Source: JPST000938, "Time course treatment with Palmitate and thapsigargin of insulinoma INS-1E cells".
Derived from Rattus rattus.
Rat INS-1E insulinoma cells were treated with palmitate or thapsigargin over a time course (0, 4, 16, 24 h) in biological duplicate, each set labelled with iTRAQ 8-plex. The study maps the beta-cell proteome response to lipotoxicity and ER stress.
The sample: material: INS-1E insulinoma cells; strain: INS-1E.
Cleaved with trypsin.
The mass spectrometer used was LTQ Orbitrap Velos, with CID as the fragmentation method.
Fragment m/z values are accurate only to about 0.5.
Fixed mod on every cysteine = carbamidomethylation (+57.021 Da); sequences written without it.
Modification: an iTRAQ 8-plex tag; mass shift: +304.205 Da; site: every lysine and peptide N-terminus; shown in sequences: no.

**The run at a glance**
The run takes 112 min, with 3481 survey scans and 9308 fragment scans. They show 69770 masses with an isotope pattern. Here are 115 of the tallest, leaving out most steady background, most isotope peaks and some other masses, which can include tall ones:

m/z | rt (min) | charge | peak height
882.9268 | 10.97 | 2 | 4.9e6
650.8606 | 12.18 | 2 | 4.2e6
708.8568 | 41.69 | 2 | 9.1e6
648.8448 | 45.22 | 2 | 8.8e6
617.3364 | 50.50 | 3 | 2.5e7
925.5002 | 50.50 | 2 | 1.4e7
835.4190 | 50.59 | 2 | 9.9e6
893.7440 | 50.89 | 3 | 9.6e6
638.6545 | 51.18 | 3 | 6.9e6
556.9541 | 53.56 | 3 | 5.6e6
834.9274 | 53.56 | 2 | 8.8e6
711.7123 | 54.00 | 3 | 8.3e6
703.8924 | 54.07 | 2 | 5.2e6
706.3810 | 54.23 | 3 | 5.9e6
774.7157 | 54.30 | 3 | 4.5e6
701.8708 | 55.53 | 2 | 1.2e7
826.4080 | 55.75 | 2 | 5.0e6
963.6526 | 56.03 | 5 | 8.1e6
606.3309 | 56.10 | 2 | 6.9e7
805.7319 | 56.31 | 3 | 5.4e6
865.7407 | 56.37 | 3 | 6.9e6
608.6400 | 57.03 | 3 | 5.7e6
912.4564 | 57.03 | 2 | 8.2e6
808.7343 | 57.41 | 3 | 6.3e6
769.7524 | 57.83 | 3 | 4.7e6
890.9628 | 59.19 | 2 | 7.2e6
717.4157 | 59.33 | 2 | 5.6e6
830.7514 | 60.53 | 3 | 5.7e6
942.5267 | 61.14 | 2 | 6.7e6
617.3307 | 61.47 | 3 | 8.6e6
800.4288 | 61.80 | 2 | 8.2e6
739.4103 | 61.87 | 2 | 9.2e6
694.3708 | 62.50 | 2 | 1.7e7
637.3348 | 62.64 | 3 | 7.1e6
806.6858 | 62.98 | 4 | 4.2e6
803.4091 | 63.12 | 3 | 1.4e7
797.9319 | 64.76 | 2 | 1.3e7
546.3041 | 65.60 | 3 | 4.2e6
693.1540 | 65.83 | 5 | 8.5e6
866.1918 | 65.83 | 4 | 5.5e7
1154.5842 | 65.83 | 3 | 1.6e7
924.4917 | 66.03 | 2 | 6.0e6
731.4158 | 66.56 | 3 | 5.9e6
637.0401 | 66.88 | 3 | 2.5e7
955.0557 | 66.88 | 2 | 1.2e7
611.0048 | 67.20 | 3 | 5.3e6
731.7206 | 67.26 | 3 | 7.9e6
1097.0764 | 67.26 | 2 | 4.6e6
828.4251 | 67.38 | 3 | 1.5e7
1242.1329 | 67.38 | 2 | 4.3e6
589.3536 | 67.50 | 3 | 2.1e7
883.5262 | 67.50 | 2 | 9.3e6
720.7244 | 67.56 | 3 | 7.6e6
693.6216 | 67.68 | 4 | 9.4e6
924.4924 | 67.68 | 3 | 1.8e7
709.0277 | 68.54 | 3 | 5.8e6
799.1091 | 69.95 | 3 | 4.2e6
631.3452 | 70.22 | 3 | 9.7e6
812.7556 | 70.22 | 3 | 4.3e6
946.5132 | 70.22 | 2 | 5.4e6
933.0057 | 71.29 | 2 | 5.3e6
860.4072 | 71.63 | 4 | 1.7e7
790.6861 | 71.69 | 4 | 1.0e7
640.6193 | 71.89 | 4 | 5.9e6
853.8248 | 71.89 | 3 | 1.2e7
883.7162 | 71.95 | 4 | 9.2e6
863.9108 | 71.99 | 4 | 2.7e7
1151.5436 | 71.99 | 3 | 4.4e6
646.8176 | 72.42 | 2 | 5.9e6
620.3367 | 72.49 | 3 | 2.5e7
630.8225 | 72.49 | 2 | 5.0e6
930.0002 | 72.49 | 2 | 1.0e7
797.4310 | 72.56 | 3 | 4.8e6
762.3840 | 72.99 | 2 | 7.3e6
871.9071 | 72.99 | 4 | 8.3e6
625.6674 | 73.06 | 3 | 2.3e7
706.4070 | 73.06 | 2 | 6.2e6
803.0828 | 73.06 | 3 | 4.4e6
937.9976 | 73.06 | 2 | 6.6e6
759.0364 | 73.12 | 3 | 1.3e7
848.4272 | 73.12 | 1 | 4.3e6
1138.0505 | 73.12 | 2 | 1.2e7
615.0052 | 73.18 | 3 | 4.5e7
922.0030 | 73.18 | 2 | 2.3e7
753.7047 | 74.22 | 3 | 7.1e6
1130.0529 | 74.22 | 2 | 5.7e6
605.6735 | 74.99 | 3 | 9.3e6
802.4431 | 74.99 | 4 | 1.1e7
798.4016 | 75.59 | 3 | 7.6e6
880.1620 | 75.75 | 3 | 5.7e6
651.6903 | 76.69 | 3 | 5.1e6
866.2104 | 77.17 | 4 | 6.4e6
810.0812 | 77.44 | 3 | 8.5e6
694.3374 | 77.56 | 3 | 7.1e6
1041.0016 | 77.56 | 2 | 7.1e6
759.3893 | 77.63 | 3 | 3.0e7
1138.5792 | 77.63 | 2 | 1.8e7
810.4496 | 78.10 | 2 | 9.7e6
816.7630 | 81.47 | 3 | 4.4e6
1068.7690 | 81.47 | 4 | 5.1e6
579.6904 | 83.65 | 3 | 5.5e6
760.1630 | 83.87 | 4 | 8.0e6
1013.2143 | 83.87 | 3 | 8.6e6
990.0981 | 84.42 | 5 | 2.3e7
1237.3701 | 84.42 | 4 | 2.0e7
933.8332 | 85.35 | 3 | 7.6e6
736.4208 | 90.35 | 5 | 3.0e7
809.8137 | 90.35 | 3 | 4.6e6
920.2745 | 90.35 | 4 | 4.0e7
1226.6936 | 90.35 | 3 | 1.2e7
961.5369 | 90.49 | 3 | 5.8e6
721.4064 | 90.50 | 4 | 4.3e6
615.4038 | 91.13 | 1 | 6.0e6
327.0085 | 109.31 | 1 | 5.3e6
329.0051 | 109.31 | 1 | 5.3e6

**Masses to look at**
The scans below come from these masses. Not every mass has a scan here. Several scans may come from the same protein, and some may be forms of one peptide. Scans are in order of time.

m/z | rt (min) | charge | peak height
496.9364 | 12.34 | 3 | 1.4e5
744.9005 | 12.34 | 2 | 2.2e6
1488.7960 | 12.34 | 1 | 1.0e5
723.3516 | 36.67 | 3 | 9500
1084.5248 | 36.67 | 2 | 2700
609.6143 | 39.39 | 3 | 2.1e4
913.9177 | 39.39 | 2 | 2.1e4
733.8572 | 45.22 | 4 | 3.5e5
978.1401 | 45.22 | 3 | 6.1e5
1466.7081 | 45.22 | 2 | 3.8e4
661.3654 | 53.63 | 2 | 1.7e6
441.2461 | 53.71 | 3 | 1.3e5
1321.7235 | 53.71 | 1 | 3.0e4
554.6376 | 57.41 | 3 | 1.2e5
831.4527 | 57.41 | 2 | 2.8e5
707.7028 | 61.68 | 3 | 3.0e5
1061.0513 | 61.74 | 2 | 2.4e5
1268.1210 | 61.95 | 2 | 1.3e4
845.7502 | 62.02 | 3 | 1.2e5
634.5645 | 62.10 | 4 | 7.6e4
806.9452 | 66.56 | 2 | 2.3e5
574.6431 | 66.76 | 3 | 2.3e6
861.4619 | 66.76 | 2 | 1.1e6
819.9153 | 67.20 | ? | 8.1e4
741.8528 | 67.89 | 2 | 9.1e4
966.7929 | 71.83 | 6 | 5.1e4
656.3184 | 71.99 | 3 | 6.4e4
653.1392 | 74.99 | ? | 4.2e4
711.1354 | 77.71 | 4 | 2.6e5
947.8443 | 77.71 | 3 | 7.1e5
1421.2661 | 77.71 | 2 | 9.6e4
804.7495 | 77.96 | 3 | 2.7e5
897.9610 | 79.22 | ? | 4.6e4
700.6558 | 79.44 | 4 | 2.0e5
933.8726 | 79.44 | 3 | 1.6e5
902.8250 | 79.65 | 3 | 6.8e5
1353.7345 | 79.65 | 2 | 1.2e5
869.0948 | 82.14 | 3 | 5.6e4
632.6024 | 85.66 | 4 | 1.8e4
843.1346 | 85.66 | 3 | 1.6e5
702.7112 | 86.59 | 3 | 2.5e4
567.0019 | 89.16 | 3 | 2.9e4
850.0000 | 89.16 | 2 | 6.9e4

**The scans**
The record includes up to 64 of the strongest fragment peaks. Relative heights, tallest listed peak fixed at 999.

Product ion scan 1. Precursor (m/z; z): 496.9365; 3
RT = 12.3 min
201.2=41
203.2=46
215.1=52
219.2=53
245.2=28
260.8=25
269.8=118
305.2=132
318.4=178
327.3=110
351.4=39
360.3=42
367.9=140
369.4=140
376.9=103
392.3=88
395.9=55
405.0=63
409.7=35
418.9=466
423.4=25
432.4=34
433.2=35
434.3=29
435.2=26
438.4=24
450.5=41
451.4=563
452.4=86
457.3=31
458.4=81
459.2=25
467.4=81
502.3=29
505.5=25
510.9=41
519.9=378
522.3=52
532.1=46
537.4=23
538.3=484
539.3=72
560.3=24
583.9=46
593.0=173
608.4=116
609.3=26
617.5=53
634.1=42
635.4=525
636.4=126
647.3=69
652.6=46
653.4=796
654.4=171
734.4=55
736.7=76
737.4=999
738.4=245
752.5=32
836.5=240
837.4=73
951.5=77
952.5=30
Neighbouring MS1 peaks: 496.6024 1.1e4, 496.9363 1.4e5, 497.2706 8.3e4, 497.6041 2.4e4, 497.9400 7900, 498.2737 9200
Fragment ions:
* 451.4 = y1 +K
* 538.3 = y2 +S
* 269.8 = y2 2+
* 653.4 = y3 +D
* 327.3 = y3 2+
* 752.5 = y4 +V
* 376.9 = y4 2+
* 392.3 = b1 +S
* 608.4 = b3 +TD
* 737.4 = b4 +E
* 369.4 = b4 2+
* 836.5 = b5 +V
* 418.9 = b5 2+
* 951.5 = b6 +D
* 519.9 = b7 2+ +S
* 635.4 = y3-H2O
* 734.4 = y4-H2O
* 367.9 = y4-H2O 2+
* 467.4 = b6-H2O 2+
* 452.4 = y1 13C
* 539.3 = y2 13C
* 609.3 = b3 13C
* 654.4 = y3 13C
* 738.4 = b4 13C
* 837.4 = b5 13C
* 952.5 = b6 13C
First choice: STDEVDSK
Confidence: almost certain
Not ruled out: none
From: Spectrin beta chain (Sptbn1, A6JQC5, Rattus norvegicus)

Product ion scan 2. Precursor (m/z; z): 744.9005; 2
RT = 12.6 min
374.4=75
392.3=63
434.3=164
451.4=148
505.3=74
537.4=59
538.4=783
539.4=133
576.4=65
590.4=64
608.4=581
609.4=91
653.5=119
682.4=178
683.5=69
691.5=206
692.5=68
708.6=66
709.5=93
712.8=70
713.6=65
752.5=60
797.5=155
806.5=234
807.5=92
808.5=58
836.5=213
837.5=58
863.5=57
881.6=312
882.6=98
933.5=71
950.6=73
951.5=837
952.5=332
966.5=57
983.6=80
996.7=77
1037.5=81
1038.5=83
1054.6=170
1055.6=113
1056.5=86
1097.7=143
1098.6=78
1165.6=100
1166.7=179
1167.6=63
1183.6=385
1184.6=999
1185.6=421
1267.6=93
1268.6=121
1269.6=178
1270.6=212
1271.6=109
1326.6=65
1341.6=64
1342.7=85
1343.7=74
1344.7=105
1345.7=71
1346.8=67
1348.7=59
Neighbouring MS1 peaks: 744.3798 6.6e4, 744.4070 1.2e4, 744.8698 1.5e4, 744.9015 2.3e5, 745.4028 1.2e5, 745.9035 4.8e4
Same neutral mass as scan 1, at another charge and at about the same time. Shared peaks include that scan's b1, b3, b5, b6, y1, y2, y3 and y4.
Fragment ions:
* 451.4 = y1 +K
* 538.4 = y2 +S
* 653.5 = y3 +D
* 752.5 = y4 +V
* 881.6 = y5 +E
* 996.7 = y6 +D
* 1097.7 = y7 +T
* 392.3 = b1 +S
* 608.4 = b3 +TD
* 836.5 = b5 +EV
* 951.5 = b6 +D
* 1038.5 = b7 +S
* 434.3 = y1-NH3
* 863.5 = y5-H2O
* 590.4 = b3-H2O
* 933.5 = b6-H2O
* 539.4 = y2 13C
* 609.4 = b3 13C
* 837.5 = b5 13C
* 882.6 = y5 13C
* 952.5 = b6 13C
* 1098.6 = y7 13C
First choice: STDEVDSK
Confidence: almost certain
Not ruled out: none
From: Spectrin beta chain (Sptbn1, A6JQC5, Rattus norvegicus)

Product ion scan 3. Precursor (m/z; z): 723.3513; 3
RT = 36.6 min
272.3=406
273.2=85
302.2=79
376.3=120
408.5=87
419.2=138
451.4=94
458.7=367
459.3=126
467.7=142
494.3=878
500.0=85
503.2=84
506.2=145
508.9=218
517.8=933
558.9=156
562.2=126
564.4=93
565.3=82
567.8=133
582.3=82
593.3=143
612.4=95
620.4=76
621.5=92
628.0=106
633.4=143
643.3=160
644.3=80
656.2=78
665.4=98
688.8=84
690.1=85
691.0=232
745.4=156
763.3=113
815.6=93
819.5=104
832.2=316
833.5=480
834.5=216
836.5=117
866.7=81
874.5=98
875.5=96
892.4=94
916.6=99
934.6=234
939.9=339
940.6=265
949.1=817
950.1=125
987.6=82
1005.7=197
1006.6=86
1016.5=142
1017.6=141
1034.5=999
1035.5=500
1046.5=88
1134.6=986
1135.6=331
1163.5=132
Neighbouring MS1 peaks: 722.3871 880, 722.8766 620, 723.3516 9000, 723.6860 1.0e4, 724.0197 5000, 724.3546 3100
Fragment ions:
* 272.3 = y2 +PR
* 419.2 = y3 +M[Oxidation]
* 506.2 = y4 +S
* 593.3 = y5 +S
* 836.5 = y7 +EN
* 1034.5 = y9 +PT
* 517.8 = y9 2+
* 1163.5 = y10 +E
* 582.3 = y10 2+
* 376.3 = b1 +A
* 633.4 = b4 +ADA
* 833.5 = b6 +SL
* 934.6 = b7 +T
* 1005.7 = b8 +A
* 1134.6 = b9 +E
* 567.8 = b9 2+
* 832.2 = b14 2+
* 949.1 = b16 2+ +SM[Oxidation]
* 987.6 = b8-H2O
* 558.9 = b9-H2O 2+
* 939.9 = b16-H2O 2+
* 834.5 = b6 13C
* 1006.6 = b8 13C
* 1035.5 = y9 13C
* 1135.6 = b9 13C
First choice: AADASLTAEPTENSSM[Oxidation]PR
Confidence: almost certain
Not ruled out: none
From: Tonsoku-like protein (Tonsl, D4A615, Rattus norvegicus)

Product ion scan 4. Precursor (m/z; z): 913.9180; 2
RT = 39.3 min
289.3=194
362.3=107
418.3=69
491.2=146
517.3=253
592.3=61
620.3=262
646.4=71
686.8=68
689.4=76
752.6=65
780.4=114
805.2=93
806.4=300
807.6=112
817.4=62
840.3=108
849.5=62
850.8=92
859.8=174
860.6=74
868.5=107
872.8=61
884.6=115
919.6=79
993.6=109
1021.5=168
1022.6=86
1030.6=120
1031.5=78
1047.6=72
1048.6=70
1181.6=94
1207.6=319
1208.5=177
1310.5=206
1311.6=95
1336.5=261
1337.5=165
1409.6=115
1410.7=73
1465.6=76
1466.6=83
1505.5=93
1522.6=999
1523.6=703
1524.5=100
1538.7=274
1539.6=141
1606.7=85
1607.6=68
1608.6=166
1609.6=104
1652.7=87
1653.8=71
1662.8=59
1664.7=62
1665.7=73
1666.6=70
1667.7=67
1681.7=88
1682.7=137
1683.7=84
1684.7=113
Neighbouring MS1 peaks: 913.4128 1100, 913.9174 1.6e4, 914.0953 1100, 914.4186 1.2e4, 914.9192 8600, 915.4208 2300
Fragment ions:
* 289.3 = y2 +NR
* 418.3 = y3 +E
* 517.3 = y4 +V
* 646.4 = y5 +E
* 806.4 = y6 +C
* 919.6 = y7 +L
* 1047.6 = y8 +Q
* 1207.6 = y9 +C
* 1336.5 = y10 +E
* 1465.6 = y11 +E
* 362.3 = b1 +G
* 491.2 = b2 +E
* 620.3 = b3 +E
* 780.4 = b4 +C
* 1021.5 = b6 +QL
* 1181.6 = b7 +C
* 1310.5 = b8 +E
* 1409.6 = b9 +V
* 1538.7 = b10 +E
* 1652.7 = b11 +N
* 592.3 = a3
* 807.6 = y6 13C
* 1022.6 = b6 13C
* 1208.5 = y9 13C
* 1311.6 = b8 13C
* 1337.5 = y10 13C
* 1410.7 = b9 13C
* 1466.6 = y11 13C
* 1539.6 = b10 13C
* 1653.8 = b11 13C
First choice: GEECQLCEVENR
Confidence: almost certain
Not ruled out: none
From: Attractin (Atrn, Q99J86, Rattus norvegicus)

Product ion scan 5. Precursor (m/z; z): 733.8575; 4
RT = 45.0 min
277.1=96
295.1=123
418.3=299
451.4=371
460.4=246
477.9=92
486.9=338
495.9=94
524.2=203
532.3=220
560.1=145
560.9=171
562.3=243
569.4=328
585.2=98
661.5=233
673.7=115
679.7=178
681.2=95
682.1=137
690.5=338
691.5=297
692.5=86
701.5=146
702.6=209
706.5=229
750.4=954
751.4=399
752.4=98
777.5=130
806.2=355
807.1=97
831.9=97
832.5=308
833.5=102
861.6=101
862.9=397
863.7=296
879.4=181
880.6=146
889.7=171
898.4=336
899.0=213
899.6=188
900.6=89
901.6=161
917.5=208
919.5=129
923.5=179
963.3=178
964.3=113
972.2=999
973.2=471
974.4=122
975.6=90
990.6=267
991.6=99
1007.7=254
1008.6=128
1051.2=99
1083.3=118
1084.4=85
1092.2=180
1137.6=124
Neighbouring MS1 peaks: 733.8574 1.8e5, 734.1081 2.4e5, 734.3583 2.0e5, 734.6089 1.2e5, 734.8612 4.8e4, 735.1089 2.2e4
Fragment ions:
* 295.1 = y2 +EM[Oxidation]
* 524.2 = y4 +TQ
* 750.4 = y6 +PE
* 879.4 = y7 +E
* 777.5 = y10 2+ +IEK
* 806.2 = y11 2+ +G
* 862.9 = y12 2+ +N
* 898.4 = y13 2+ +A
* 972.2 = y14 2+ +M[Oxidation]
* 1007.7 = y15 2+ +A
* 1051.2 = y16 2+ +S
* 418.3 = b1 +L
* 532.3 = b2 +N
* 661.5 = b3 +E
* 832.5 = b5 +GN
* 919.5 = b6 +S
* 990.6 = b7 +A
* 1137.6 = b8 +M[Oxidation]
* 569.4 = b8 2+
* 690.5 = b11 2+ +ANG
* 1092.2 = b15 2+
* 277.1 = y2-H2O
* 901.6 = b6-H2O
* 751.4 = y6 13C
* 833.5 = b5 13C
* 991.6 = b7 13C
First choice: LNEGNSAM[Oxidation]ANGIEKEPETQEM[Oxidation]
Confidence: almost certain
Not ruled out: none
From: Septin-9 (Septin9, Q9QZR6, Rattus norvegicus)

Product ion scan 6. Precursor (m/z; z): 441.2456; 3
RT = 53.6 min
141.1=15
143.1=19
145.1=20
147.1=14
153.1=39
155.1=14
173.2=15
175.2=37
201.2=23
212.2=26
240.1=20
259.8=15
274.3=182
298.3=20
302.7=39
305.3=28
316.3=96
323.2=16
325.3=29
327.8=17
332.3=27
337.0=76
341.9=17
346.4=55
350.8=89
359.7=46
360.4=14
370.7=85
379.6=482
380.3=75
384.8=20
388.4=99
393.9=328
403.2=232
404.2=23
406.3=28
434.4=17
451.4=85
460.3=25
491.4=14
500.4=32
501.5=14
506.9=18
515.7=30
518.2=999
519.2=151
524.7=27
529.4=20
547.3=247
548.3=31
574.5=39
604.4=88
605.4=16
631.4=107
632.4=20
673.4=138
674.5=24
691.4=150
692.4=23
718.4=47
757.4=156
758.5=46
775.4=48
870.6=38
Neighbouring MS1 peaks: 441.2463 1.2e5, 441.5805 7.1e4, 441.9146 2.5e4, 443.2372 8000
Fragment ions:
* 175.2 = y1 +R
* 274.3 = y2 +V
* 403.2 = y3 +E
* 518.2 = y4 +D
* 631.4 = y5 +L
* 316.3 = y5 2+
* 718.4 = y6 +S
* 359.7 = y6 2+
* 775.4 = y7 +G
* 388.4 = y7 2+
* 547.3 = b2 +EL
* 604.4 = b3 +G
* 691.4 = b4 +S
* 346.4 = b4 2+
* 460.3 = b6 2+ +LD
* 574.5 = b8 2+ +EV
* 350.8 = y6-H2O 2+
* 757.4 = y7-H2O
* 673.4 = b4-H2O
* 393.9 = b5-H2O 2+
* 451.4 = b6-H2O 2+
* 406.3 = a1
* 404.2 = y3 13C
* 519.2 = y4 13C
* 548.3 = b2 13C
* 605.4 = b3 13C
* 632.4 = y5 13C
* 674.5 = b4-H2O 13C
* 692.4 = b4 13C
* 758.5 = y7-H2O 13C
First choice: ELGSLDEVR
Confidence: almost certain
Not ruled out: none
From: Biliverdin reductase A (Blvra, P46844, Rattus norvegicus)

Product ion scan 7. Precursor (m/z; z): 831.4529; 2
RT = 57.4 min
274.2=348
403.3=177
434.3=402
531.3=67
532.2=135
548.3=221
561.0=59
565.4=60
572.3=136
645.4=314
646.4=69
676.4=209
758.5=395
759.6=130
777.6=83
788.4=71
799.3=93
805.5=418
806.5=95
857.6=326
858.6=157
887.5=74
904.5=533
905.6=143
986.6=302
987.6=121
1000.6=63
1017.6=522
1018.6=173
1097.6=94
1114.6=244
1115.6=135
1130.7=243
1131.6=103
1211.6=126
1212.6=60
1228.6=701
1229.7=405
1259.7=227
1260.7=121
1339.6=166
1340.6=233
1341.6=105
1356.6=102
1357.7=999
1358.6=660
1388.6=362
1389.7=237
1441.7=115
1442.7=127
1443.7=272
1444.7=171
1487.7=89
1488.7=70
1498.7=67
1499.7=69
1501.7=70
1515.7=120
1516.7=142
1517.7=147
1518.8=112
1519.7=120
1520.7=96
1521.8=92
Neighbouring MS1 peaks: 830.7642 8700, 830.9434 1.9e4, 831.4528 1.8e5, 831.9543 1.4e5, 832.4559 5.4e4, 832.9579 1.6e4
Fragment ions:
* 274.2 = y2 +VR
* 403.3 = y3 +E
* 532.2 = y4 +E
* 645.4 = y5 +L
* 758.5 = y6 +I
* 857.6 = y7 +V
* 986.6 = y8 +E
* 1114.6 = y9 +Q
* 1228.6 = y10 +N
* 434.3 = b1 +E
* 548.3 = b2 +N
* 676.4 = b3 +Q
* 805.5 = b4 +E
* 904.5 = b5 +V
* 1017.6 = b6 +I
* 1130.7 = b7 +L
* 1259.7 = b8 +E
* 1388.6 = b9 +E
* 1487.7 = b10 +V
* 1097.6 = y9-NH3
* 1211.6 = y10-NH3
* 531.3 = b2-NH3
* 788.4 = b4-NH3
* 887.5 = b5-NH3
* 1000.6 = b6-NH3
* 646.4 = y5 13C
* 759.6 = y6 13C
* 806.5 = b4 13C
* 858.6 = y7 13C
* 905.6 = b5 13C
* 987.6 = y8 13C
* 1018.6 = b6 13C
* 1115.6 = y9 13C
* 1131.6 = b7 13C
* 1212.6 = y10-NH3 13C
* 1229.7 = y10 13C
* 1260.7 = b8 13C
* 1389.7 = b9 13C
* 1488.7 = b10 13C
First choice: ENQEVILEEVR
Confidence: almost certain
Not ruled out: none
From: Sortilin-related receptor (Sorl1, P0DSP1, Rattus norvegicus)

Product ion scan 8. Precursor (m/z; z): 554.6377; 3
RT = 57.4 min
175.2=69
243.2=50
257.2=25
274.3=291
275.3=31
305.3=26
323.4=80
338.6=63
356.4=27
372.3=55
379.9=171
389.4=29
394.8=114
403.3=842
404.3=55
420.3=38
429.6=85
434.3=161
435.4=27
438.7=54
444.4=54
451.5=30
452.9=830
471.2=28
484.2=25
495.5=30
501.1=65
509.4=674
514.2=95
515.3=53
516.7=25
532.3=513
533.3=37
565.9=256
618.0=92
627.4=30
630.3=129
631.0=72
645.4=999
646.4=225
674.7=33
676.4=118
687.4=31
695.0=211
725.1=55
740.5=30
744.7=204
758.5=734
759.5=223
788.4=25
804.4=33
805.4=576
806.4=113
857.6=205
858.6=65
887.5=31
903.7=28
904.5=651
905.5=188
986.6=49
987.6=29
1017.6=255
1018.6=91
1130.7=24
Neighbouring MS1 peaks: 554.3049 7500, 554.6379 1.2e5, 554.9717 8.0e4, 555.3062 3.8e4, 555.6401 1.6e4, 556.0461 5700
The same neutral mass as scan 7, in a different charge state and at about the same time. Recurring here: that scan's b7, y2, y3, y4, y5, y6, y7 and y8.
Fragment ions:
* 175.2 = y1 +R
* 274.3 = y2 +V
* 403.3 = y3 +E
* 532.3 = y4 +E
* 645.4 = y5 +L
* 323.4 = y5 2+
* 758.5 = y6 +I
* 379.9 = y6 2+
* 857.6 = y7 +V
* 429.6 = y7 2+
* 986.6 = y8 +E
* 434.3 = b1 +E
* 676.4 = b3 +NQ
* 805.4 = b4 +E
* 904.5 = b5 +V
* 452.9 = b5 2+
* 1017.6 = b6 +I
* 509.4 = b6 2+
* 1130.7 = b7 +L
* 565.9 = b7 2+
* 630.3 = b8 2+ +E
* 695.0 = b9 2+ +E
* 744.7 = b10 2+ +V
* 257.2 = y2-NH3
* 514.2 = y4-H2O
* 627.4 = y5-H2O
* 740.5 = y6-H2O
* 420.3 = y7-H2O 2+
* 788.4 = b4-NH3
* 887.5 = b5-NH3
* 404.3 = y3 13C
* 435.4 = b1 13C
* 533.3 = y4 13C
* 646.4 = y5 13C
* 759.5 = y6 13C
* 806.4 = b4 13C
* 858.6 = y7 13C
* 905.5 = b5 13C
* 987.6 = y8 13C
* 1018.6 = b6 13C
First choice: ENQEVILEEVR
Confidence: almost certain
Not ruled out: none
From: Sortilin-related receptor (Sorl1, P0DSP1, Rattus norvegicus)

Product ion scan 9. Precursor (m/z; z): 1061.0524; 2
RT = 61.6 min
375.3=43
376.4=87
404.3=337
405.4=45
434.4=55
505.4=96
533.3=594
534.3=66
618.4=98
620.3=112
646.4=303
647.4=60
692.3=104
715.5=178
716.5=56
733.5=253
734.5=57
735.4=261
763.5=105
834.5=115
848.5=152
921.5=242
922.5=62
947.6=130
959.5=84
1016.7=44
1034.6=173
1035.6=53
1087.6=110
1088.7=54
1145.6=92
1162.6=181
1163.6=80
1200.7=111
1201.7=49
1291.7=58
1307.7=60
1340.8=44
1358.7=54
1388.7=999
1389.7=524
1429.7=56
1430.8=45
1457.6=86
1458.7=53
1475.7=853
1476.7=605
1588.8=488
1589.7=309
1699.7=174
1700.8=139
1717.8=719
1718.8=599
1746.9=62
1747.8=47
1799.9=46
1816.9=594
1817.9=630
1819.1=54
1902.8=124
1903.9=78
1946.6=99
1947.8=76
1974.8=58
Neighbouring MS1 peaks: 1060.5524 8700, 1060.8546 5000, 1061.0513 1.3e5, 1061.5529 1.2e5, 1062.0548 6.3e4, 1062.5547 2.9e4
Fragment ions:
* 375.3 = y3 +AER
* 692.3 = y6 +STE
* 763.5 = y7 +A
* 834.5 = y8 +A
* 921.5 = y9 +S
* 1034.6 = y10 +L
* 1162.6 = y11 +Q
* 1291.7 = y12 +E
* 1388.7 = y13 +P
* 1475.7 = y14 +S
* 1588.8 = y15 +I
* 1717.8 = y16 +E
* 404.3 = b1 +V
* 533.3 = b2 +E
* 646.4 = b3 +I
* 733.5 = b4 +S
* 959.5 = b6 +PE
* 1087.6 = b7 +Q
* 1200.7 = b8 +L
* 1358.7 = b10 +SA
* 1429.7 = b11 +A
* 1746.9 = b14 +STE
* 1145.6 = y11-NH3
* 1457.6 = y14-H2O
* 1699.7 = y16-H2O
* 715.5 = b4-H2O
* 1340.8 = b10-H2O
* 1799.9 = b15-H2O
* 376.4 = a1
* 505.4 = a2
* 618.4 = a3
* 405.4 = b1 13C
* 534.3 = b2 13C
* 647.4 = b3 13C
* 716.5 = b4-H2O 13C
* 734.5 = b4 13C
* 922.5 = y9 13C
* 1035.6 = y10 13C
* 1088.7 = b7 13C
* 1163.6 = y11 13C
* 1201.7 = b8 13C
* 1389.7 = y13 13C
* 1430.8 = b11 13C
* 1476.7 = y14 13C
* 1589.7 = y15 13C
* 1700.8 = y16-H2O 13C
* 1718.8 = y16 13C
* 1747.8 = b14 13C
First choice: VEISPEQLSAASTEAER
Confidence: almost certain
Not ruled out: none
From: Lys-63-specific deubiquitinase BRCC36 (Brcc3, B2RYM5, Rattus norvegicus)

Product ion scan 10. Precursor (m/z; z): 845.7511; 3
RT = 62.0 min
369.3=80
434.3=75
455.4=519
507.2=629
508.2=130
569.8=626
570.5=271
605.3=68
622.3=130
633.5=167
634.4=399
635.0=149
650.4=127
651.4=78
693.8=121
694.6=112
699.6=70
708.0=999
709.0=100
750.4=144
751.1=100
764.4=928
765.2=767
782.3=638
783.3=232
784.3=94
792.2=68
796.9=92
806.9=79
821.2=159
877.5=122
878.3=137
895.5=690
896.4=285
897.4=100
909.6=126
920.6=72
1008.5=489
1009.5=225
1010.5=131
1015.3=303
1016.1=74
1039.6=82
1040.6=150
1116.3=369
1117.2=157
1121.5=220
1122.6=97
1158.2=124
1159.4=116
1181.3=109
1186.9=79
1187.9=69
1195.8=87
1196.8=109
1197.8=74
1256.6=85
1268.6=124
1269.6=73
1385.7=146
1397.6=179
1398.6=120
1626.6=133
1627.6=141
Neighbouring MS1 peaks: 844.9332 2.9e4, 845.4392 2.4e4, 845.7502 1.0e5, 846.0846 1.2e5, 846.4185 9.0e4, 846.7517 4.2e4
Fragment ions:
* 507.2 = y4
* 622.3 = y5 +D
* 782.3 = y6 +C
* 895.5 = y7 +L
* 1008.5 = y8 +L
* 1121.5 = y9 +L
* 1268.6 = y10 +F
* 635.0 = y10 2+
* 1397.6 = y11 +E
* 699.6 = y11 2+
* 1626.6 = y13 +ND
* 369.3 = b1 2+ +K
* 909.6 = b3 +GD
* 455.4 = b3 2+
* 569.8 = b5 2+ +ND
* 634.4 = b6 2+ +E
* 708.0 = b7 2+ +F
* 764.4 = b8 2+ +L
* 821.2 = b9 2+ +L
* 877.5 = b10 2+ +L
* 1015.3 = b12 2+ +CD
* 1181.3 = b15 2+ +GCD
* 605.3 = y5-NH3
* 508.2 = y4 13C
* 783.3 = y6 13C
* 896.4 = y7 13C
* 1009.5 = y8 13C
* 1122.6 = y9 13C
* 1269.6 = y10 13C
* 1398.6 = y11 13C
* 1627.6 = y13 13C
First choice: KGDNDEFLLLCDGCDR
Confidence: almost certain
Not ruled out: none
From: Bromodomain adjacent to zinc finger domain, 2A (Baz2a, A0ABK0LBX1, Rattus norvegicus)

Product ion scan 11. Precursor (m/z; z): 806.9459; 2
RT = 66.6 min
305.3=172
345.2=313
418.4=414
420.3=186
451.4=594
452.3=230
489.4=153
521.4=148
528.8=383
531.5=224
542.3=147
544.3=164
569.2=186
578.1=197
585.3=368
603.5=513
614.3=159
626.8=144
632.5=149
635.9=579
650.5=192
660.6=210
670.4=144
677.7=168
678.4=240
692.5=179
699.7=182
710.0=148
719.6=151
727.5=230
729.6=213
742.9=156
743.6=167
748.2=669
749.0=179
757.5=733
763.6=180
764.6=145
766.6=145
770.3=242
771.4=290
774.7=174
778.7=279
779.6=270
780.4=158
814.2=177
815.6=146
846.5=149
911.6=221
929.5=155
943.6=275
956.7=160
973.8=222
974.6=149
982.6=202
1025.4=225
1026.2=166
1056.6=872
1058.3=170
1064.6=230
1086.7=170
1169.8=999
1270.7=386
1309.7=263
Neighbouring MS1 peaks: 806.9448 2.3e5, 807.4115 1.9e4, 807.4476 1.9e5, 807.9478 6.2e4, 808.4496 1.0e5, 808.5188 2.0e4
Fragment ions: no assignments
First choice: not identified

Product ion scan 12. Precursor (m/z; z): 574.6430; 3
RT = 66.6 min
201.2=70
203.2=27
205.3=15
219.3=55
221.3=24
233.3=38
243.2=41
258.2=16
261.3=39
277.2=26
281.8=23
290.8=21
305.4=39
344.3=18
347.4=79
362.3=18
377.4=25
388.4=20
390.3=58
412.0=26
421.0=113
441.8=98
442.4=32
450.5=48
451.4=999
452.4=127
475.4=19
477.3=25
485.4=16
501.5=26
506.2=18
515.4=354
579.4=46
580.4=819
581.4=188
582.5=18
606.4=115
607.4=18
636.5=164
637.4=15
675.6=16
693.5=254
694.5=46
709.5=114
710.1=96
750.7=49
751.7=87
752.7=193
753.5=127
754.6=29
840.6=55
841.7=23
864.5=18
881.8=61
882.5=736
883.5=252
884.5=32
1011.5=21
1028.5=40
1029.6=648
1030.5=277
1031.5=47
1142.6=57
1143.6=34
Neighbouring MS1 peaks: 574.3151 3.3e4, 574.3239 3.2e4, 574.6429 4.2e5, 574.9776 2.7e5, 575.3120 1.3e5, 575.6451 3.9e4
Fragment ions:
* 451.4 = y1 +K
* 580.4 = y2 +E
* 290.8 = y2 2+
* 693.5 = y3 +L
* 347.4 = y3 2+
* 840.6 = y4 +F
* 421.0 = y4 2+
* 362.3 = b1 +G
* 477.3 = b2 +D
* 606.4 = b3 +E
* 377.4 = b4 2+ +F
* 882.5 = b5 +E
* 441.8 = b5 2+
* 1029.6 = b6 +F
* 515.4 = b6 2+
* 1142.6 = b7 +L
* 636.5 = b8 2+ +E
* 1011.5 = b6-H2O
* 452.4 = y1 13C
* 581.4 = y2 13C
* 607.4 = b3 13C
* 694.5 = y3 13C
* 841.7 = y4 13C
* 883.5 = b5 13C
* 1030.5 = b6 13C
* 1143.6 = b7 13C
First choice: GDEFEFLEK
Confidence: almost certain
Not ruled out: none
From: E3 ubiquitin/ISG15 ligase TRIM25 (Trim25, Q6P7B3, Rattus norvegicus)

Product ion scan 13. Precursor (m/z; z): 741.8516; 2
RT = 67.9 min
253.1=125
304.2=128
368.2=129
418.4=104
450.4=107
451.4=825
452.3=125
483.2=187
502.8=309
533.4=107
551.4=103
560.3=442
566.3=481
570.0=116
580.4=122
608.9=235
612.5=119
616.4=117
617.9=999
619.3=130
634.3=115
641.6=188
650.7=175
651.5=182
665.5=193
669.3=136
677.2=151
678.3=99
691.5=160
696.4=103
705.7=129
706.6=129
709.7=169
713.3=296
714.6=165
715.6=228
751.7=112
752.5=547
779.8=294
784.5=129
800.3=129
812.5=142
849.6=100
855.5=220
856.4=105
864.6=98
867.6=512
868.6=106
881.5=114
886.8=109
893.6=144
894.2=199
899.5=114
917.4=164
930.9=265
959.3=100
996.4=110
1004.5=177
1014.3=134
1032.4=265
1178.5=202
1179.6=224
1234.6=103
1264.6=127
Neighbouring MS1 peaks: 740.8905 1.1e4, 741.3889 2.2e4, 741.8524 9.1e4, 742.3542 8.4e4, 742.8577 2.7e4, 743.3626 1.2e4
Fragment ions: no assignments
First choice: unidentified

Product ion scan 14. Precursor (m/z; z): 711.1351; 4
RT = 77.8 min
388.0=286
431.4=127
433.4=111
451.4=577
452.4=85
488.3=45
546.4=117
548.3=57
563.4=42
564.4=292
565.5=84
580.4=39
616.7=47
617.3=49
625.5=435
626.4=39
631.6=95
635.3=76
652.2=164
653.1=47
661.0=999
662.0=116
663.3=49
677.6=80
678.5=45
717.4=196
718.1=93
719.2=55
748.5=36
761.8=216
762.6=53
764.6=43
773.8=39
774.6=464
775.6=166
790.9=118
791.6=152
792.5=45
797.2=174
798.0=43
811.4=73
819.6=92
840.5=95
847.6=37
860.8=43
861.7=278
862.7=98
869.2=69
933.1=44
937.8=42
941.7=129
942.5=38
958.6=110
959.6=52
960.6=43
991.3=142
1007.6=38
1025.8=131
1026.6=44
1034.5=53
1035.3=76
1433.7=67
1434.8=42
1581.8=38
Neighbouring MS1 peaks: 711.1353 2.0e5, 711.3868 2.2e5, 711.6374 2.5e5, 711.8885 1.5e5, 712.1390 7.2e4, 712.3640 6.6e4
Fragment ions:
* 451.4 = y1 +K
* 564.4 = y2 +L
* 677.6 = y3 +L
* 774.6 = y4 +P
* 388.0 = y4 2+
* 861.7 = y5 +S
* 431.4 = y5 2+
* 631.6 = y9 2+
* 761.8 = y11 2+ +LF
* 797.2 = y12 2+ +A
* 433.4 = b1 +Q
* 546.4 = b2 +I
* 764.6 = b3 +W[Dioxidation]
* 1007.6 = b5 +QD
* 625.5 = b7 2+ +NQ
* 661.0 = b8 2+ +A
* 1433.7 = b9 +L
* 717.4 = b9 2+
* 790.9 = b10 2+ +F
* 819.6 = b11 2+ +G
* 941.7 = b13 2+ +DE
* 991.3 = b14 2+ +V
* 1034.5 = b15 2+ +S
* 1025.8 = b15-H2O 2+
* 452.4 = y1 13C
* 565.5 = y2 13C
* 678.5 = y3 13C
* 775.6 = y4 13C
* 862.7 = y5 13C
* 1434.8 = b9 13C
First choice: QIW[Dioxidation]QDNQALFGDEVSPLLK
Confidence: highly likely
Not ruled out: none
From: Negative elongation factor complex member B (Nelfb, D4ACV0, Rattus norvegicus)

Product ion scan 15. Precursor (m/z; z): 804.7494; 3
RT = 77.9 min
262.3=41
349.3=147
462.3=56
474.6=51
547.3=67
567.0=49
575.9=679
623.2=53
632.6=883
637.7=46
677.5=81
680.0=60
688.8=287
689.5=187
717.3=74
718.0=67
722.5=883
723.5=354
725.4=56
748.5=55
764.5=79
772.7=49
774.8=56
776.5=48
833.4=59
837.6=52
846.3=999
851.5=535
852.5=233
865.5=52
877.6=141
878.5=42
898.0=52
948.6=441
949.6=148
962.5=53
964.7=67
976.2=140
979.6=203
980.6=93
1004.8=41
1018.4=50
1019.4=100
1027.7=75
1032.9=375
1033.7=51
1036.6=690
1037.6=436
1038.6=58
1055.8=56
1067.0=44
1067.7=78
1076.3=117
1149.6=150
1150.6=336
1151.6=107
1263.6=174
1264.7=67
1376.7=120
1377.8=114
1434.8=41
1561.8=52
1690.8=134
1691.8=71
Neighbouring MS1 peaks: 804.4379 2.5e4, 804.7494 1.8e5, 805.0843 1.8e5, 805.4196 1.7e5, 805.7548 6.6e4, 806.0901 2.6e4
Fragment ions:
* 262.3 = y2 +SR
* 349.3 = y3 +S
* 462.3 = y4 +L
* 722.5 = y6 +PY
* 851.5 = y7 +E
* 979.6 = y8 +Q
* 1036.6 = y9 +G
* 1149.6 = y10 +L
* 677.5 = b4
* 748.5 = b5 +A
* 877.6 = b6 +E
* 948.6 = b7 +A
* 1150.6 = b8 +W[Oxidation]
* 1263.6 = b9 +L
* 632.6 = b9 2+
* 1376.7 = b10 +L
* 688.8 = b10 2+
* 1561.8 = b12 +GQ
* 1690.8 = b13 +E
* 846.3 = b13 2+
* 976.2 = b15 2+ +PY
* 1032.9 = b16 2+ +L
* 1076.3 = b17 2+ +S
* 962.5 = y8-NH3
* 680.0 = b10-H2O 2+
* 772.7 = b12-H2O 2+
* 723.5 = y6 13C
* 852.5 = y7 13C
* 878.5 = b6 13C
* 949.6 = b7 13C
* 980.6 = y8 13C
* 1037.6 = y9 13C
* 1151.6 = b8 13C
* 1264.7 = b9 13C
* 1377.8 = b10 13C
* 1691.8 = b13 13C
First choice: DASVAEAW[Oxidation]LLGQEPYLSSR
Confidence: more likely than not
Not ruled out: none
From: Spectrin beta chain (Sptbn1, A6JQC5, Rattus norvegicus), if the peptide is right

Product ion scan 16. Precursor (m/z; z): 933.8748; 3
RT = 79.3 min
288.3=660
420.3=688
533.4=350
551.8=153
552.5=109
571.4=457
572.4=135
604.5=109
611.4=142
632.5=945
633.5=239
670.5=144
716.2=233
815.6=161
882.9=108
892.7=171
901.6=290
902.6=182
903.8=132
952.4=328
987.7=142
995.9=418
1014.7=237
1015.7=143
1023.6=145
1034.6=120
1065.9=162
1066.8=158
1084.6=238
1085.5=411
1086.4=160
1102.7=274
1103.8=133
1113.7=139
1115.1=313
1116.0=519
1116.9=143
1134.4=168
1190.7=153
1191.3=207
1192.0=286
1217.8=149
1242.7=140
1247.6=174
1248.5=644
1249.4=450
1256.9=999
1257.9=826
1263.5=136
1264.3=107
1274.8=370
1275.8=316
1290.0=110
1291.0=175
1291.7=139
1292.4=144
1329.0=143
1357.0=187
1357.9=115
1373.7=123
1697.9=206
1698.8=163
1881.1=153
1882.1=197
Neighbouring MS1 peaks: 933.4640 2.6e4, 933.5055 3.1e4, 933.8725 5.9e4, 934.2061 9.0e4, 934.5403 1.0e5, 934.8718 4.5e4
Fragment ions:
* 288.3 = y2 +IR
* 571.4 = y5 +PAD
* 670.5 = y6 +V
* 1102.7 = y7 +K
* 1217.8 = y8 +D
* 1274.8 = y9 +G
* 1373.7 = y10 +V
* 1084.6 = y18 2+
* 1134.4 = y19 2+ +V
* 420.3 = b1 +D
* 533.4 = b2 +I
* 632.5 = b3 +V
* 901.6 = b6 +PGD
* 1014.7 = b7 +I
* 1113.7 = b8 +V
* 1242.7 = b9 +E
* 1697.9 = b14
* 1065.9 = b15 2+ +K
* 1115.1 = b16 2+ +V
* 1256.9 = b19 2+ +PAD
* 1882.1 = y15-NH3
* 604.5 = a3
* 572.4 = y5 13C
* 633.5 = b3 13C
* 902.6 = b6 13C
* 1015.7 = b7 13C
* 1103.8 = y7 13C
* 1275.8 = y9 13C
* 1698.8 = b14 13C
First choice: DIVPGDIVEIAVGDKVPADIR
Confidence: almost certain
Not ruled out: none
From: Sarcoplasmic/endoplasmic reticulum calcium ATPase 2 (Atp2a2, P11507, Rattus norvegicus)

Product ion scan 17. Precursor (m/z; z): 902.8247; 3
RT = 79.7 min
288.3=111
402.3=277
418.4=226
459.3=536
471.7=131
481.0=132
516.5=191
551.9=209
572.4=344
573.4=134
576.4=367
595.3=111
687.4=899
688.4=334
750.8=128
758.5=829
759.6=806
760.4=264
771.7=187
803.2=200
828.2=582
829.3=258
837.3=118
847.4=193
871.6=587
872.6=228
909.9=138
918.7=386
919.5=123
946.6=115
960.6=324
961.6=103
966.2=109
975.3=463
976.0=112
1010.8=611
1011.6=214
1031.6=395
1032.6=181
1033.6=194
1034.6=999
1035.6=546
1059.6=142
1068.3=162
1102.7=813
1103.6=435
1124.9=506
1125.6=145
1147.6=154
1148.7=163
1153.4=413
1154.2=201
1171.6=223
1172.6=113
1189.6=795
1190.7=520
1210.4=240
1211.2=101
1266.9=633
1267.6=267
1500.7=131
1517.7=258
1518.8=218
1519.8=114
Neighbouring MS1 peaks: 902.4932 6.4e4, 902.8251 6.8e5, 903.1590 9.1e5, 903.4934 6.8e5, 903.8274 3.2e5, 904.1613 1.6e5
Fragment ions:
* 288.3 = y2 +IR
* 402.3 = y3 +N
* 459.3 = y4 +G
* 572.4 = y5 +L
* 687.4 = y6 +D
* 758.5 = y7 +A
* 871.6 = y8 +I
* 1034.6 = y9 +Y
* 1147.6 = y10 +L
* 1517.7 = y14
* 803.2 = y15 2+ +S
* 418.4 = b1 +L
* 576.4 = b3 +SA
* 847.4 = b6 +PSS
* 960.6 = b7 +L
* 481.0 = b7 2+
* 1031.6 = b8 +A
* 516.5 = b8 2+
* 1102.7 = b9 +A
* 551.9 = b9 2+
* 1189.6 = b10 +S
* 837.3 = b15 2+
* 918.7 = b16 2+ +Y
* 975.3 = b17 2+ +I
* 1010.8 = b18 2+ +A
* 1068.3 = b19 2+ +D
* 1124.9 = b20 2+ +L
* 1153.4 = b21 2+ +G
* 1210.4 = b22 2+ +N
* 1266.9 = b23 2+ +I
* 828.2 = b15-H2O 2+
* 966.2 = b17-H2O 2+
* 573.4 = y5 13C
* 688.4 = y6 13C
* 872.6 = y8 13C
* 961.6 = b7 13C
* 1032.6 = b8 13C
* 1035.6 = y9 13C
* 1103.6 = b9 13C
* 1190.7 = b10 13C
* 1518.8 = y14 13C
First choice: LSAPSSLAASPDGTLYIADLGNIR
Confidence: almost certain
Not ruled out: none
From: Teneurin transmembrane protein 3 (Tenm3, A0ABK0M886, Rattus norvegicus)

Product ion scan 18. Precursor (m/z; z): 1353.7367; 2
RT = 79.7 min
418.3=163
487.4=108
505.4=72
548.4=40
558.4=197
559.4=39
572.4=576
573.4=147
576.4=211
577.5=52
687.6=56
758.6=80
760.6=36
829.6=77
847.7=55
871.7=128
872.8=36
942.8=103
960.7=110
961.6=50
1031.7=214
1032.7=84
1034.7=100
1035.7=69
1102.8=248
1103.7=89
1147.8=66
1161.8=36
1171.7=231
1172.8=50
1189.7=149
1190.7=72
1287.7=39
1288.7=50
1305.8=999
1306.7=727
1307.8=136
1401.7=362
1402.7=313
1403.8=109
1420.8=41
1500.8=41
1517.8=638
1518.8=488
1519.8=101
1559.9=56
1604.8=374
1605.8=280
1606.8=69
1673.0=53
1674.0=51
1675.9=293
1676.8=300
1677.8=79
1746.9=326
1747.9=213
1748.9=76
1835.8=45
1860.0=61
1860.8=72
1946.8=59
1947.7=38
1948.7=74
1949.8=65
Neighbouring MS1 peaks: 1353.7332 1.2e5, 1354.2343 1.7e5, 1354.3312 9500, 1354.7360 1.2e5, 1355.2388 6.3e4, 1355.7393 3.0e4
Same neutral mass as scan 17, in a different charge state and at about the same time. Shared peaks include scan 17's b10, y5, y6, y7, y8, y9, y10 and y14.
Fragment ions:
* 572.4 = y5
* 687.6 = y6 +D
* 758.6 = y7 +A
* 871.7 = y8 +I
* 1034.7 = y9 +Y
* 1147.8 = y10 +L
* 1305.8 = y12 +GT
* 1420.8 = y13 +D
* 1517.8 = y14 +P
* 1604.8 = y15 +S
* 1675.9 = y16 +A
* 1746.9 = y17 +A
* 1860.0 = y18 +L
* 418.3 = b1 +L
* 505.4 = b2 +S
* 576.4 = b3 +A
* 760.6 = b5 +PS
* 960.7 = b7 +SL
* 1031.7 = b8 +A
* 1102.8 = b9 +A
* 1189.7 = b10 +S
* 1401.7 = b12 +PD
* 1559.9 = b14 +GT
* 1673.0 = b15 +L
* 1287.7 = y12-H2O
* 1288.7 = y12-NH3
* 1500.8 = y14-NH3
* 487.4 = b2-H2O
* 558.4 = b3-H2O
* 829.6 = b6-H2O
* 1171.7 = b10-H2O
* 548.4 = a3
* 1161.8 = a10
* 573.4 = y5 13C
* 577.5 = b3 13C
* 872.8 = y8 13C
* 961.6 = b7 13C
* 1032.7 = b8 13C
* 1035.7 = y9 13C
* 1103.7 = b9 13C
* 1172.8 = b10-H2O 13C
* 1190.7 = b10 13C
* 1306.7 = y12 13C
* 1402.7 = b12 13C
* 1518.8 = y14 13C
* 1605.8 = y15 13C
* 1674.0 = b15 13C
* 1676.8 = y16 13C
* 1747.9 = y17 13C
First choice: LSAPSSLAASPDGTLYIADLGNIR
Confidence: almost certain
Not ruled out: none
From: Teneurin transmembrane protein 3 (Tenm3, A0ABK0M886, Rattus norvegicus)

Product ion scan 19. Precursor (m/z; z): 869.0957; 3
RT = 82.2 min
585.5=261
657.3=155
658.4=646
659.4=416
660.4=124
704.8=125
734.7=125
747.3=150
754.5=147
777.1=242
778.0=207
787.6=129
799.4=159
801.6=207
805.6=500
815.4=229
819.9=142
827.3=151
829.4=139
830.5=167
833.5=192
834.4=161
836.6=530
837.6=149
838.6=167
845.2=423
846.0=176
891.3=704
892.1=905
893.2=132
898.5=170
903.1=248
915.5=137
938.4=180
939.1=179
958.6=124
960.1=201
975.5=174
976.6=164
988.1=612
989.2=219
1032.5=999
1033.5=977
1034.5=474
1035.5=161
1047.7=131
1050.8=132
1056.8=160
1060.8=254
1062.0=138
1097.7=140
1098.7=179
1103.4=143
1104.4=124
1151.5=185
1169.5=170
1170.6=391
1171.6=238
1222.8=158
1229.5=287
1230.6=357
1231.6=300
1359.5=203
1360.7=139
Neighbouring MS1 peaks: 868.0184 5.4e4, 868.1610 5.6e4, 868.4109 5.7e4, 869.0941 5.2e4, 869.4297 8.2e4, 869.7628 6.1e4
Fragment ions: no assignments
First choice: no peptide assigned

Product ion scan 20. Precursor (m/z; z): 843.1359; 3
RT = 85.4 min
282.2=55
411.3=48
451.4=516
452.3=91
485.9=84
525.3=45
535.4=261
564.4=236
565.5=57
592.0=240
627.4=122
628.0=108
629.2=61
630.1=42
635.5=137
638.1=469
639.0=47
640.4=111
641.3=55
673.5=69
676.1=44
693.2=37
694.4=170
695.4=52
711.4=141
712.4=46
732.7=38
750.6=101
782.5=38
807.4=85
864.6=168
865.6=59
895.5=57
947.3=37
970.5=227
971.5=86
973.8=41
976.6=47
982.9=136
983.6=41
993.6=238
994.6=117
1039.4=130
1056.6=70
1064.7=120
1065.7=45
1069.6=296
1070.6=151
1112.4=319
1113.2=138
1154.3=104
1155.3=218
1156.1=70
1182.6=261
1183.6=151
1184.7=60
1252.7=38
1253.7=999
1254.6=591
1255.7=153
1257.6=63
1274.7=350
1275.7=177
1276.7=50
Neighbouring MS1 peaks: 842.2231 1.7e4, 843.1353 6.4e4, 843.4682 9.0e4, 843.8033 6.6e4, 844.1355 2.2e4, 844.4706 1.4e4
Fragment ions:
* 451.4 = y1 +K
* 564.4 = y2 +I
* 635.5 = y3 +A
* 750.6 = y4 +D
* 864.6 = y5 +N
* 993.6 = y6 +E
* 1064.7 = y7 +A
* 1274.7 = y9 +PL
* 638.1 = y9 2+
* 673.5 = y10 2+ +A
* 694.4 = b3 +EM[Oxidation]I
* 970.5 = b5 +FE
* 485.9 = b5 2+
* 1069.6 = b6 +V
* 535.4 = b6 2+
* 1182.6 = b7 +L
* 592.0 = b7 2+
* 1253.7 = b8 +A
* 627.4 = b8 2+
* 676.1 = b9 2+ +P
* 982.9 = b15 2+
* 1039.4 = b16 2+ +I
* 976.6 = y6-NH3
* 452.3 = y1 13C
* 565.5 = y2 13C
* 695.4 = b3 13C
* 865.6 = y5 13C
* 971.5 = b5 13C
* 994.6 = y6 13C
* 1065.7 = y7 13C
* 1070.6 = b6 13C
* 1183.6 = b7 13C
* 1254.6 = b8 13C
* 1275.7 = y9 13C
First choice: EM[Oxidation]IFEVLAPLAENDAIK
Confidence: almost certain
Not ruled out: none
From: Rap1 GTPase-GDP dissociation stimulator 1 (Rap1gds1, A0A0G2K1D2, Rattus norvegicus)

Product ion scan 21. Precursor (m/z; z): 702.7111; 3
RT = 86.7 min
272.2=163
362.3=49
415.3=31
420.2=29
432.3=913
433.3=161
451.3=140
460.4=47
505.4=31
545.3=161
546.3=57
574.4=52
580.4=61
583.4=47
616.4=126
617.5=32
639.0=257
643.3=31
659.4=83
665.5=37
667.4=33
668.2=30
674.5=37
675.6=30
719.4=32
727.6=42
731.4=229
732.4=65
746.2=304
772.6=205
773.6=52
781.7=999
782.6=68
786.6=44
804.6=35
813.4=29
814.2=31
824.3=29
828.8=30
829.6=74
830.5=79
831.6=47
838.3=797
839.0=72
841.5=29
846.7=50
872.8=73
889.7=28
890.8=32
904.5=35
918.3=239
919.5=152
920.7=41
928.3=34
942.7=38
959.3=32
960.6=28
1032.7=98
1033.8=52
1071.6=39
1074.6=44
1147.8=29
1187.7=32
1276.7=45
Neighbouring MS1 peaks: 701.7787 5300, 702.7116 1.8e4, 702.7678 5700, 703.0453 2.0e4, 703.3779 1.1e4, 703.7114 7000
Fragment ions:
* 272.2 = y2 +PR
* 432.3 = y3 +C
* 545.3 = y4 +L
* 616.4 = y5 +A
* 731.4 = y6 +D
* 830.5 = y7 +V
* 1074.6 = y9 +DE
* 1187.7 = y10 +L
* 362.3 = b1 +G
* 659.4 = b4 +PSL
* 1032.7 = b7 +LFL
* 1147.8 = b8 +D
* 574.4 = b8 2+
* 1276.7 = b9 +E
* 639.0 = b9 2+
* 746.2 = b11 2+ +VD
* 781.7 = b12 2+ +A
* 838.3 = b13 2+ +L
* 918.3 = b14 2+ +C
* 813.4 = y7-NH3
* 772.6 = b5 or b12-H2O 2+
* 433.3 = y3 13C
* 617.5 = y5 13C
* 732.4 = y6 13C
* 831.6 = y7 13C
* 1033.8 = b7 13C
First choice: GPSLLFLDEVDALCPR
Confidence: almost certain
Not ruled out: none
From: ATPase family gene 2 protein homolog B (Afg2b, D4A2B7, Rattus norvegicus)

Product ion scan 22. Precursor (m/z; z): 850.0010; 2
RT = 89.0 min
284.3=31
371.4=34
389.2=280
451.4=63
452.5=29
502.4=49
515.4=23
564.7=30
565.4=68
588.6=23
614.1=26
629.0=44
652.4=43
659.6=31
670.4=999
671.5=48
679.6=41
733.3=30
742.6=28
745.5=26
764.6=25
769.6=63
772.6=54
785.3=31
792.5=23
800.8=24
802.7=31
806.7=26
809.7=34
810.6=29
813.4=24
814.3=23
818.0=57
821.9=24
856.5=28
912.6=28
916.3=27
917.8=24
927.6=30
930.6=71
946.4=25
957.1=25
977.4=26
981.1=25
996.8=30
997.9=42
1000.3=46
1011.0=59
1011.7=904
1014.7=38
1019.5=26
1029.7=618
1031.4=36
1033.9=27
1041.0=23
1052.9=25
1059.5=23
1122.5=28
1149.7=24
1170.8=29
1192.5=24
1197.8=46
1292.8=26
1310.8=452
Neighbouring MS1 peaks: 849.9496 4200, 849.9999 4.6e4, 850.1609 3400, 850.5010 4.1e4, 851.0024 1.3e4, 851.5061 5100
Fragment ions:
* 389.2 = y4
* 502.4 = y5 +L
* 670.4 = y7 +PA
* 856.5 = y9 +SV
* 927.6 = y10 +A
* 659.6 = b4
* 772.6 = b5 +L
* 930.6 = b7 +AS
* 1029.7 = b8 +V
* 1197.8 = b10 +PA
* 1310.8 = b11 +L
* 652.4 = y7-H2O
* 912.6 = b7-H2O
* 1011.7 = b8-H2O
* 1292.8 = b11-H2O
* 671.5 = y7 13C
First choice: LVAALASVPALPGES
Confidence: almost certain
Not ruled out: none
From: Aminoacylase-1A (Acy1a, Q6AYS7, Rattus norvegicus) (or a close relative)

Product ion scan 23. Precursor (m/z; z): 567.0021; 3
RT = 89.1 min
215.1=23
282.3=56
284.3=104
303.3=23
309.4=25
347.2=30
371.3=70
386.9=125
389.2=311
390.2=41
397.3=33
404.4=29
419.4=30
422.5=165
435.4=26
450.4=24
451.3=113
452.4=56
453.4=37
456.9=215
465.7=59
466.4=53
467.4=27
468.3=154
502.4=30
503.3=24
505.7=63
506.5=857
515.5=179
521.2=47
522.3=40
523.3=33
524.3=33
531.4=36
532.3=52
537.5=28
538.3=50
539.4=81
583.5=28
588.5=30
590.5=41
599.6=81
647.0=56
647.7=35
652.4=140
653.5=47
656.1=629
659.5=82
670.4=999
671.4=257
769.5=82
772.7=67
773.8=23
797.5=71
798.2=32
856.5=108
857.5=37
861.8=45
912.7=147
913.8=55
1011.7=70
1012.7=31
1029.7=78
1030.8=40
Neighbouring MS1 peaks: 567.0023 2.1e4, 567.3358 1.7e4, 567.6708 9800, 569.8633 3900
Same neutral mass as scan 22, in a different charge state and at about the same time. The peaks in common include that scan's b4, b5, b8, y4, y5, y7 and y9.
Fragment ions:
* 389.2 = y4
* 502.4 = y5 +L
* 670.4 = y7 +PA
* 769.5 = y8 +V
* 856.5 = y9 +S
* 588.5 = b3 +LVA
* 659.5 = b4 +A
* 772.7 = b5 +L
* 386.9 = b5 2+
* 422.5 = b6 2+ +A
* 1029.7 = b8 +SV
* 515.5 = b8 2+
* 599.6 = b10 2+ +PA
* 656.1 = b11 2+ +L
* 797.5 = b14 2+ +PGE
* 371.3 = y4-H2O
* 652.4 = y7-H2O
* 912.7 = b7-H2O
* 456.9 = b7-H2O 2+
* 1011.7 = b8-H2O
* 506.5 = b8-H2O 2+
* 390.2 = y4 13C
* 653.5 = y7-H2O 13C
* 671.4 = y7 13C
* 773.8 = b5 13C
* 857.5 = y9 13C
* 913.8 = b7-H2O 13C
* 1012.7 = b8-H2O 13C
* 1030.8 = b8 13C
First choice: LVAALASVPALPGES
Confidence: almost certain
Not ruled out: none
From: Aminoacylase-1A (Acy1a, Q6AYS7, Rattus norvegicus) (or a close relative)

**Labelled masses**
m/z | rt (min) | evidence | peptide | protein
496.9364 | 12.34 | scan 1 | STDEVDSK | Sptbn1
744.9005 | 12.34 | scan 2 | STDEVDSK | Sptbn1
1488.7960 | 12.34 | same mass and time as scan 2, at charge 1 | STDEVDSK | Sptbn1
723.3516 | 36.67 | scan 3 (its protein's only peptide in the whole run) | AADASLTAEPTENSSM[Oxidation]PR | Tonsl (rests on one peptide)
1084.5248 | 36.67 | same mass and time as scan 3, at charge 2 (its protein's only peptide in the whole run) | AADASLTAEPTENSSM[Oxidation]PR | Tonsl (rests on one peptide)
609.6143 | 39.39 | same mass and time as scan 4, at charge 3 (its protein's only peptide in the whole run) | GEECQLCEVENR | Atrn (rests on one peptide)
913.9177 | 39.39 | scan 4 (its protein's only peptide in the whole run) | GEECQLCEVENR | Atrn (rests on one peptide)
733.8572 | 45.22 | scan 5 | LNEGNSAM[Oxidation]ANGIEKEPETQEM[Oxidation] | Septin9
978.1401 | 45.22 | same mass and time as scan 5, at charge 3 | LNEGNSAM[Oxidation]ANGIEKEPETQEM[Oxidation] | Septin9
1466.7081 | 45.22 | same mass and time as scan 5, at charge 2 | LNEGNSAM[Oxidation]ANGIEKEPETQEM[Oxidation] | Septin9
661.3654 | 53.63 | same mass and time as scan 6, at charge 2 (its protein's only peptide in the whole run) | ELGSLDEVR | Blvra (rests on one peptide)
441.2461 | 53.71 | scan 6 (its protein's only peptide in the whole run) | ELGSLDEVR | Blvra (rests on one peptide)
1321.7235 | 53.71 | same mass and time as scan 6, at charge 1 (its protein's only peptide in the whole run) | ELGSLDEVR | Blvra (rests on one peptide)
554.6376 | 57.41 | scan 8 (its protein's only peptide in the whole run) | ENQEVILEEVR | Sorl1 (rests on one peptide)
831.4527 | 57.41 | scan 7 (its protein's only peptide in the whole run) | ENQEVILEEVR | Sorl1 (rests on one peptide)
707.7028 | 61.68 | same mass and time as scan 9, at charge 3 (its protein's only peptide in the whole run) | VEISPEQLSAASTEAER | Brcc3 (rests on one peptide)
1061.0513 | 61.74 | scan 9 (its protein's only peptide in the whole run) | VEISPEQLSAASTEAER | Brcc3 (rests on one peptide)
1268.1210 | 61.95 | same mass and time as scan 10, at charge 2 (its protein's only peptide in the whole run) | KGDNDEFLLLCDGCDR | Baz2a (rests on one peptide)
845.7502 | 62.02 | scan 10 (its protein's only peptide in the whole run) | KGDNDEFLLLCDGCDR | Baz2a (rests on one peptide)
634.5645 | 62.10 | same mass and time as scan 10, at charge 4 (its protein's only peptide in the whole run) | KGDNDEFLLLCDGCDR | Baz2a (rests on one peptide)
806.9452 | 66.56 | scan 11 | unknown | -
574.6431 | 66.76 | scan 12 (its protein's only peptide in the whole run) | GDEFEFLEK | Trim25 (rests on one peptide)
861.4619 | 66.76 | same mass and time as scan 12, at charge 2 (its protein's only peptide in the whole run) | GDEFEFLEK | Trim25 (rests on one peptide)
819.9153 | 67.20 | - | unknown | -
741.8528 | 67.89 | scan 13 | unknown | -
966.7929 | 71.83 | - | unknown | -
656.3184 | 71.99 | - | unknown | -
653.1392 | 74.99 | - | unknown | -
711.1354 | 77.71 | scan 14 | QIW[Dioxidation]QDNQALFGDEVSPLLK | Nelfb
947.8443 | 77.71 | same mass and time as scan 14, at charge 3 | QIW[Dioxidation]QDNQALFGDEVSPLLK | Nelfb
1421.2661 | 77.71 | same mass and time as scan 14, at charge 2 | QIW[Dioxidation]QDNQALFGDEVSPLLK | Nelfb
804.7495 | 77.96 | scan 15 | DASVAEAW[Oxidation]LLGQEPYLSSR (uncertain) | Sptbn1, if the peptide is right
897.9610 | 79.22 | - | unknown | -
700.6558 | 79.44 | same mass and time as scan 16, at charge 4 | DIVPGDIVEIAVGDKVPADIR | Atp2a2
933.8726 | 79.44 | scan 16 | DIVPGDIVEIAVGDKVPADIR | Atp2a2
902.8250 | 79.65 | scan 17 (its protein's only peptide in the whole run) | LSAPSSLAASPDGTLYIADLGNIR | Tenm3 (rests on one peptide)
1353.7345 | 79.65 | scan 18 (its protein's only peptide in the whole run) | LSAPSSLAASPDGTLYIADLGNIR | Tenm3 (rests on one peptide)
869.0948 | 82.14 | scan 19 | unknown | -
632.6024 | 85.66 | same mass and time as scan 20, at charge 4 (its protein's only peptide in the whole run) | EM[Oxidation]IFEVLAPLAENDAIK | Rap1gds1 (rests on one peptide)
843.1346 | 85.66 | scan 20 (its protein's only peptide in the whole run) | EM[Oxidation]IFEVLAPLAENDAIK | Rap1gds1 (rests on one peptide)
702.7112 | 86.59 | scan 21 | GPSLLFLDEVDALCPR | Afg2b
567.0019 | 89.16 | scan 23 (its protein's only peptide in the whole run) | LVAALASVPALPGES | Acy1a (or a close relative) (rests on one peptide)
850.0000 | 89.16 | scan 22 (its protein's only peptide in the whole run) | LVAALASVPALPGES | Acy1a (or a close relative) (rests on one peptide)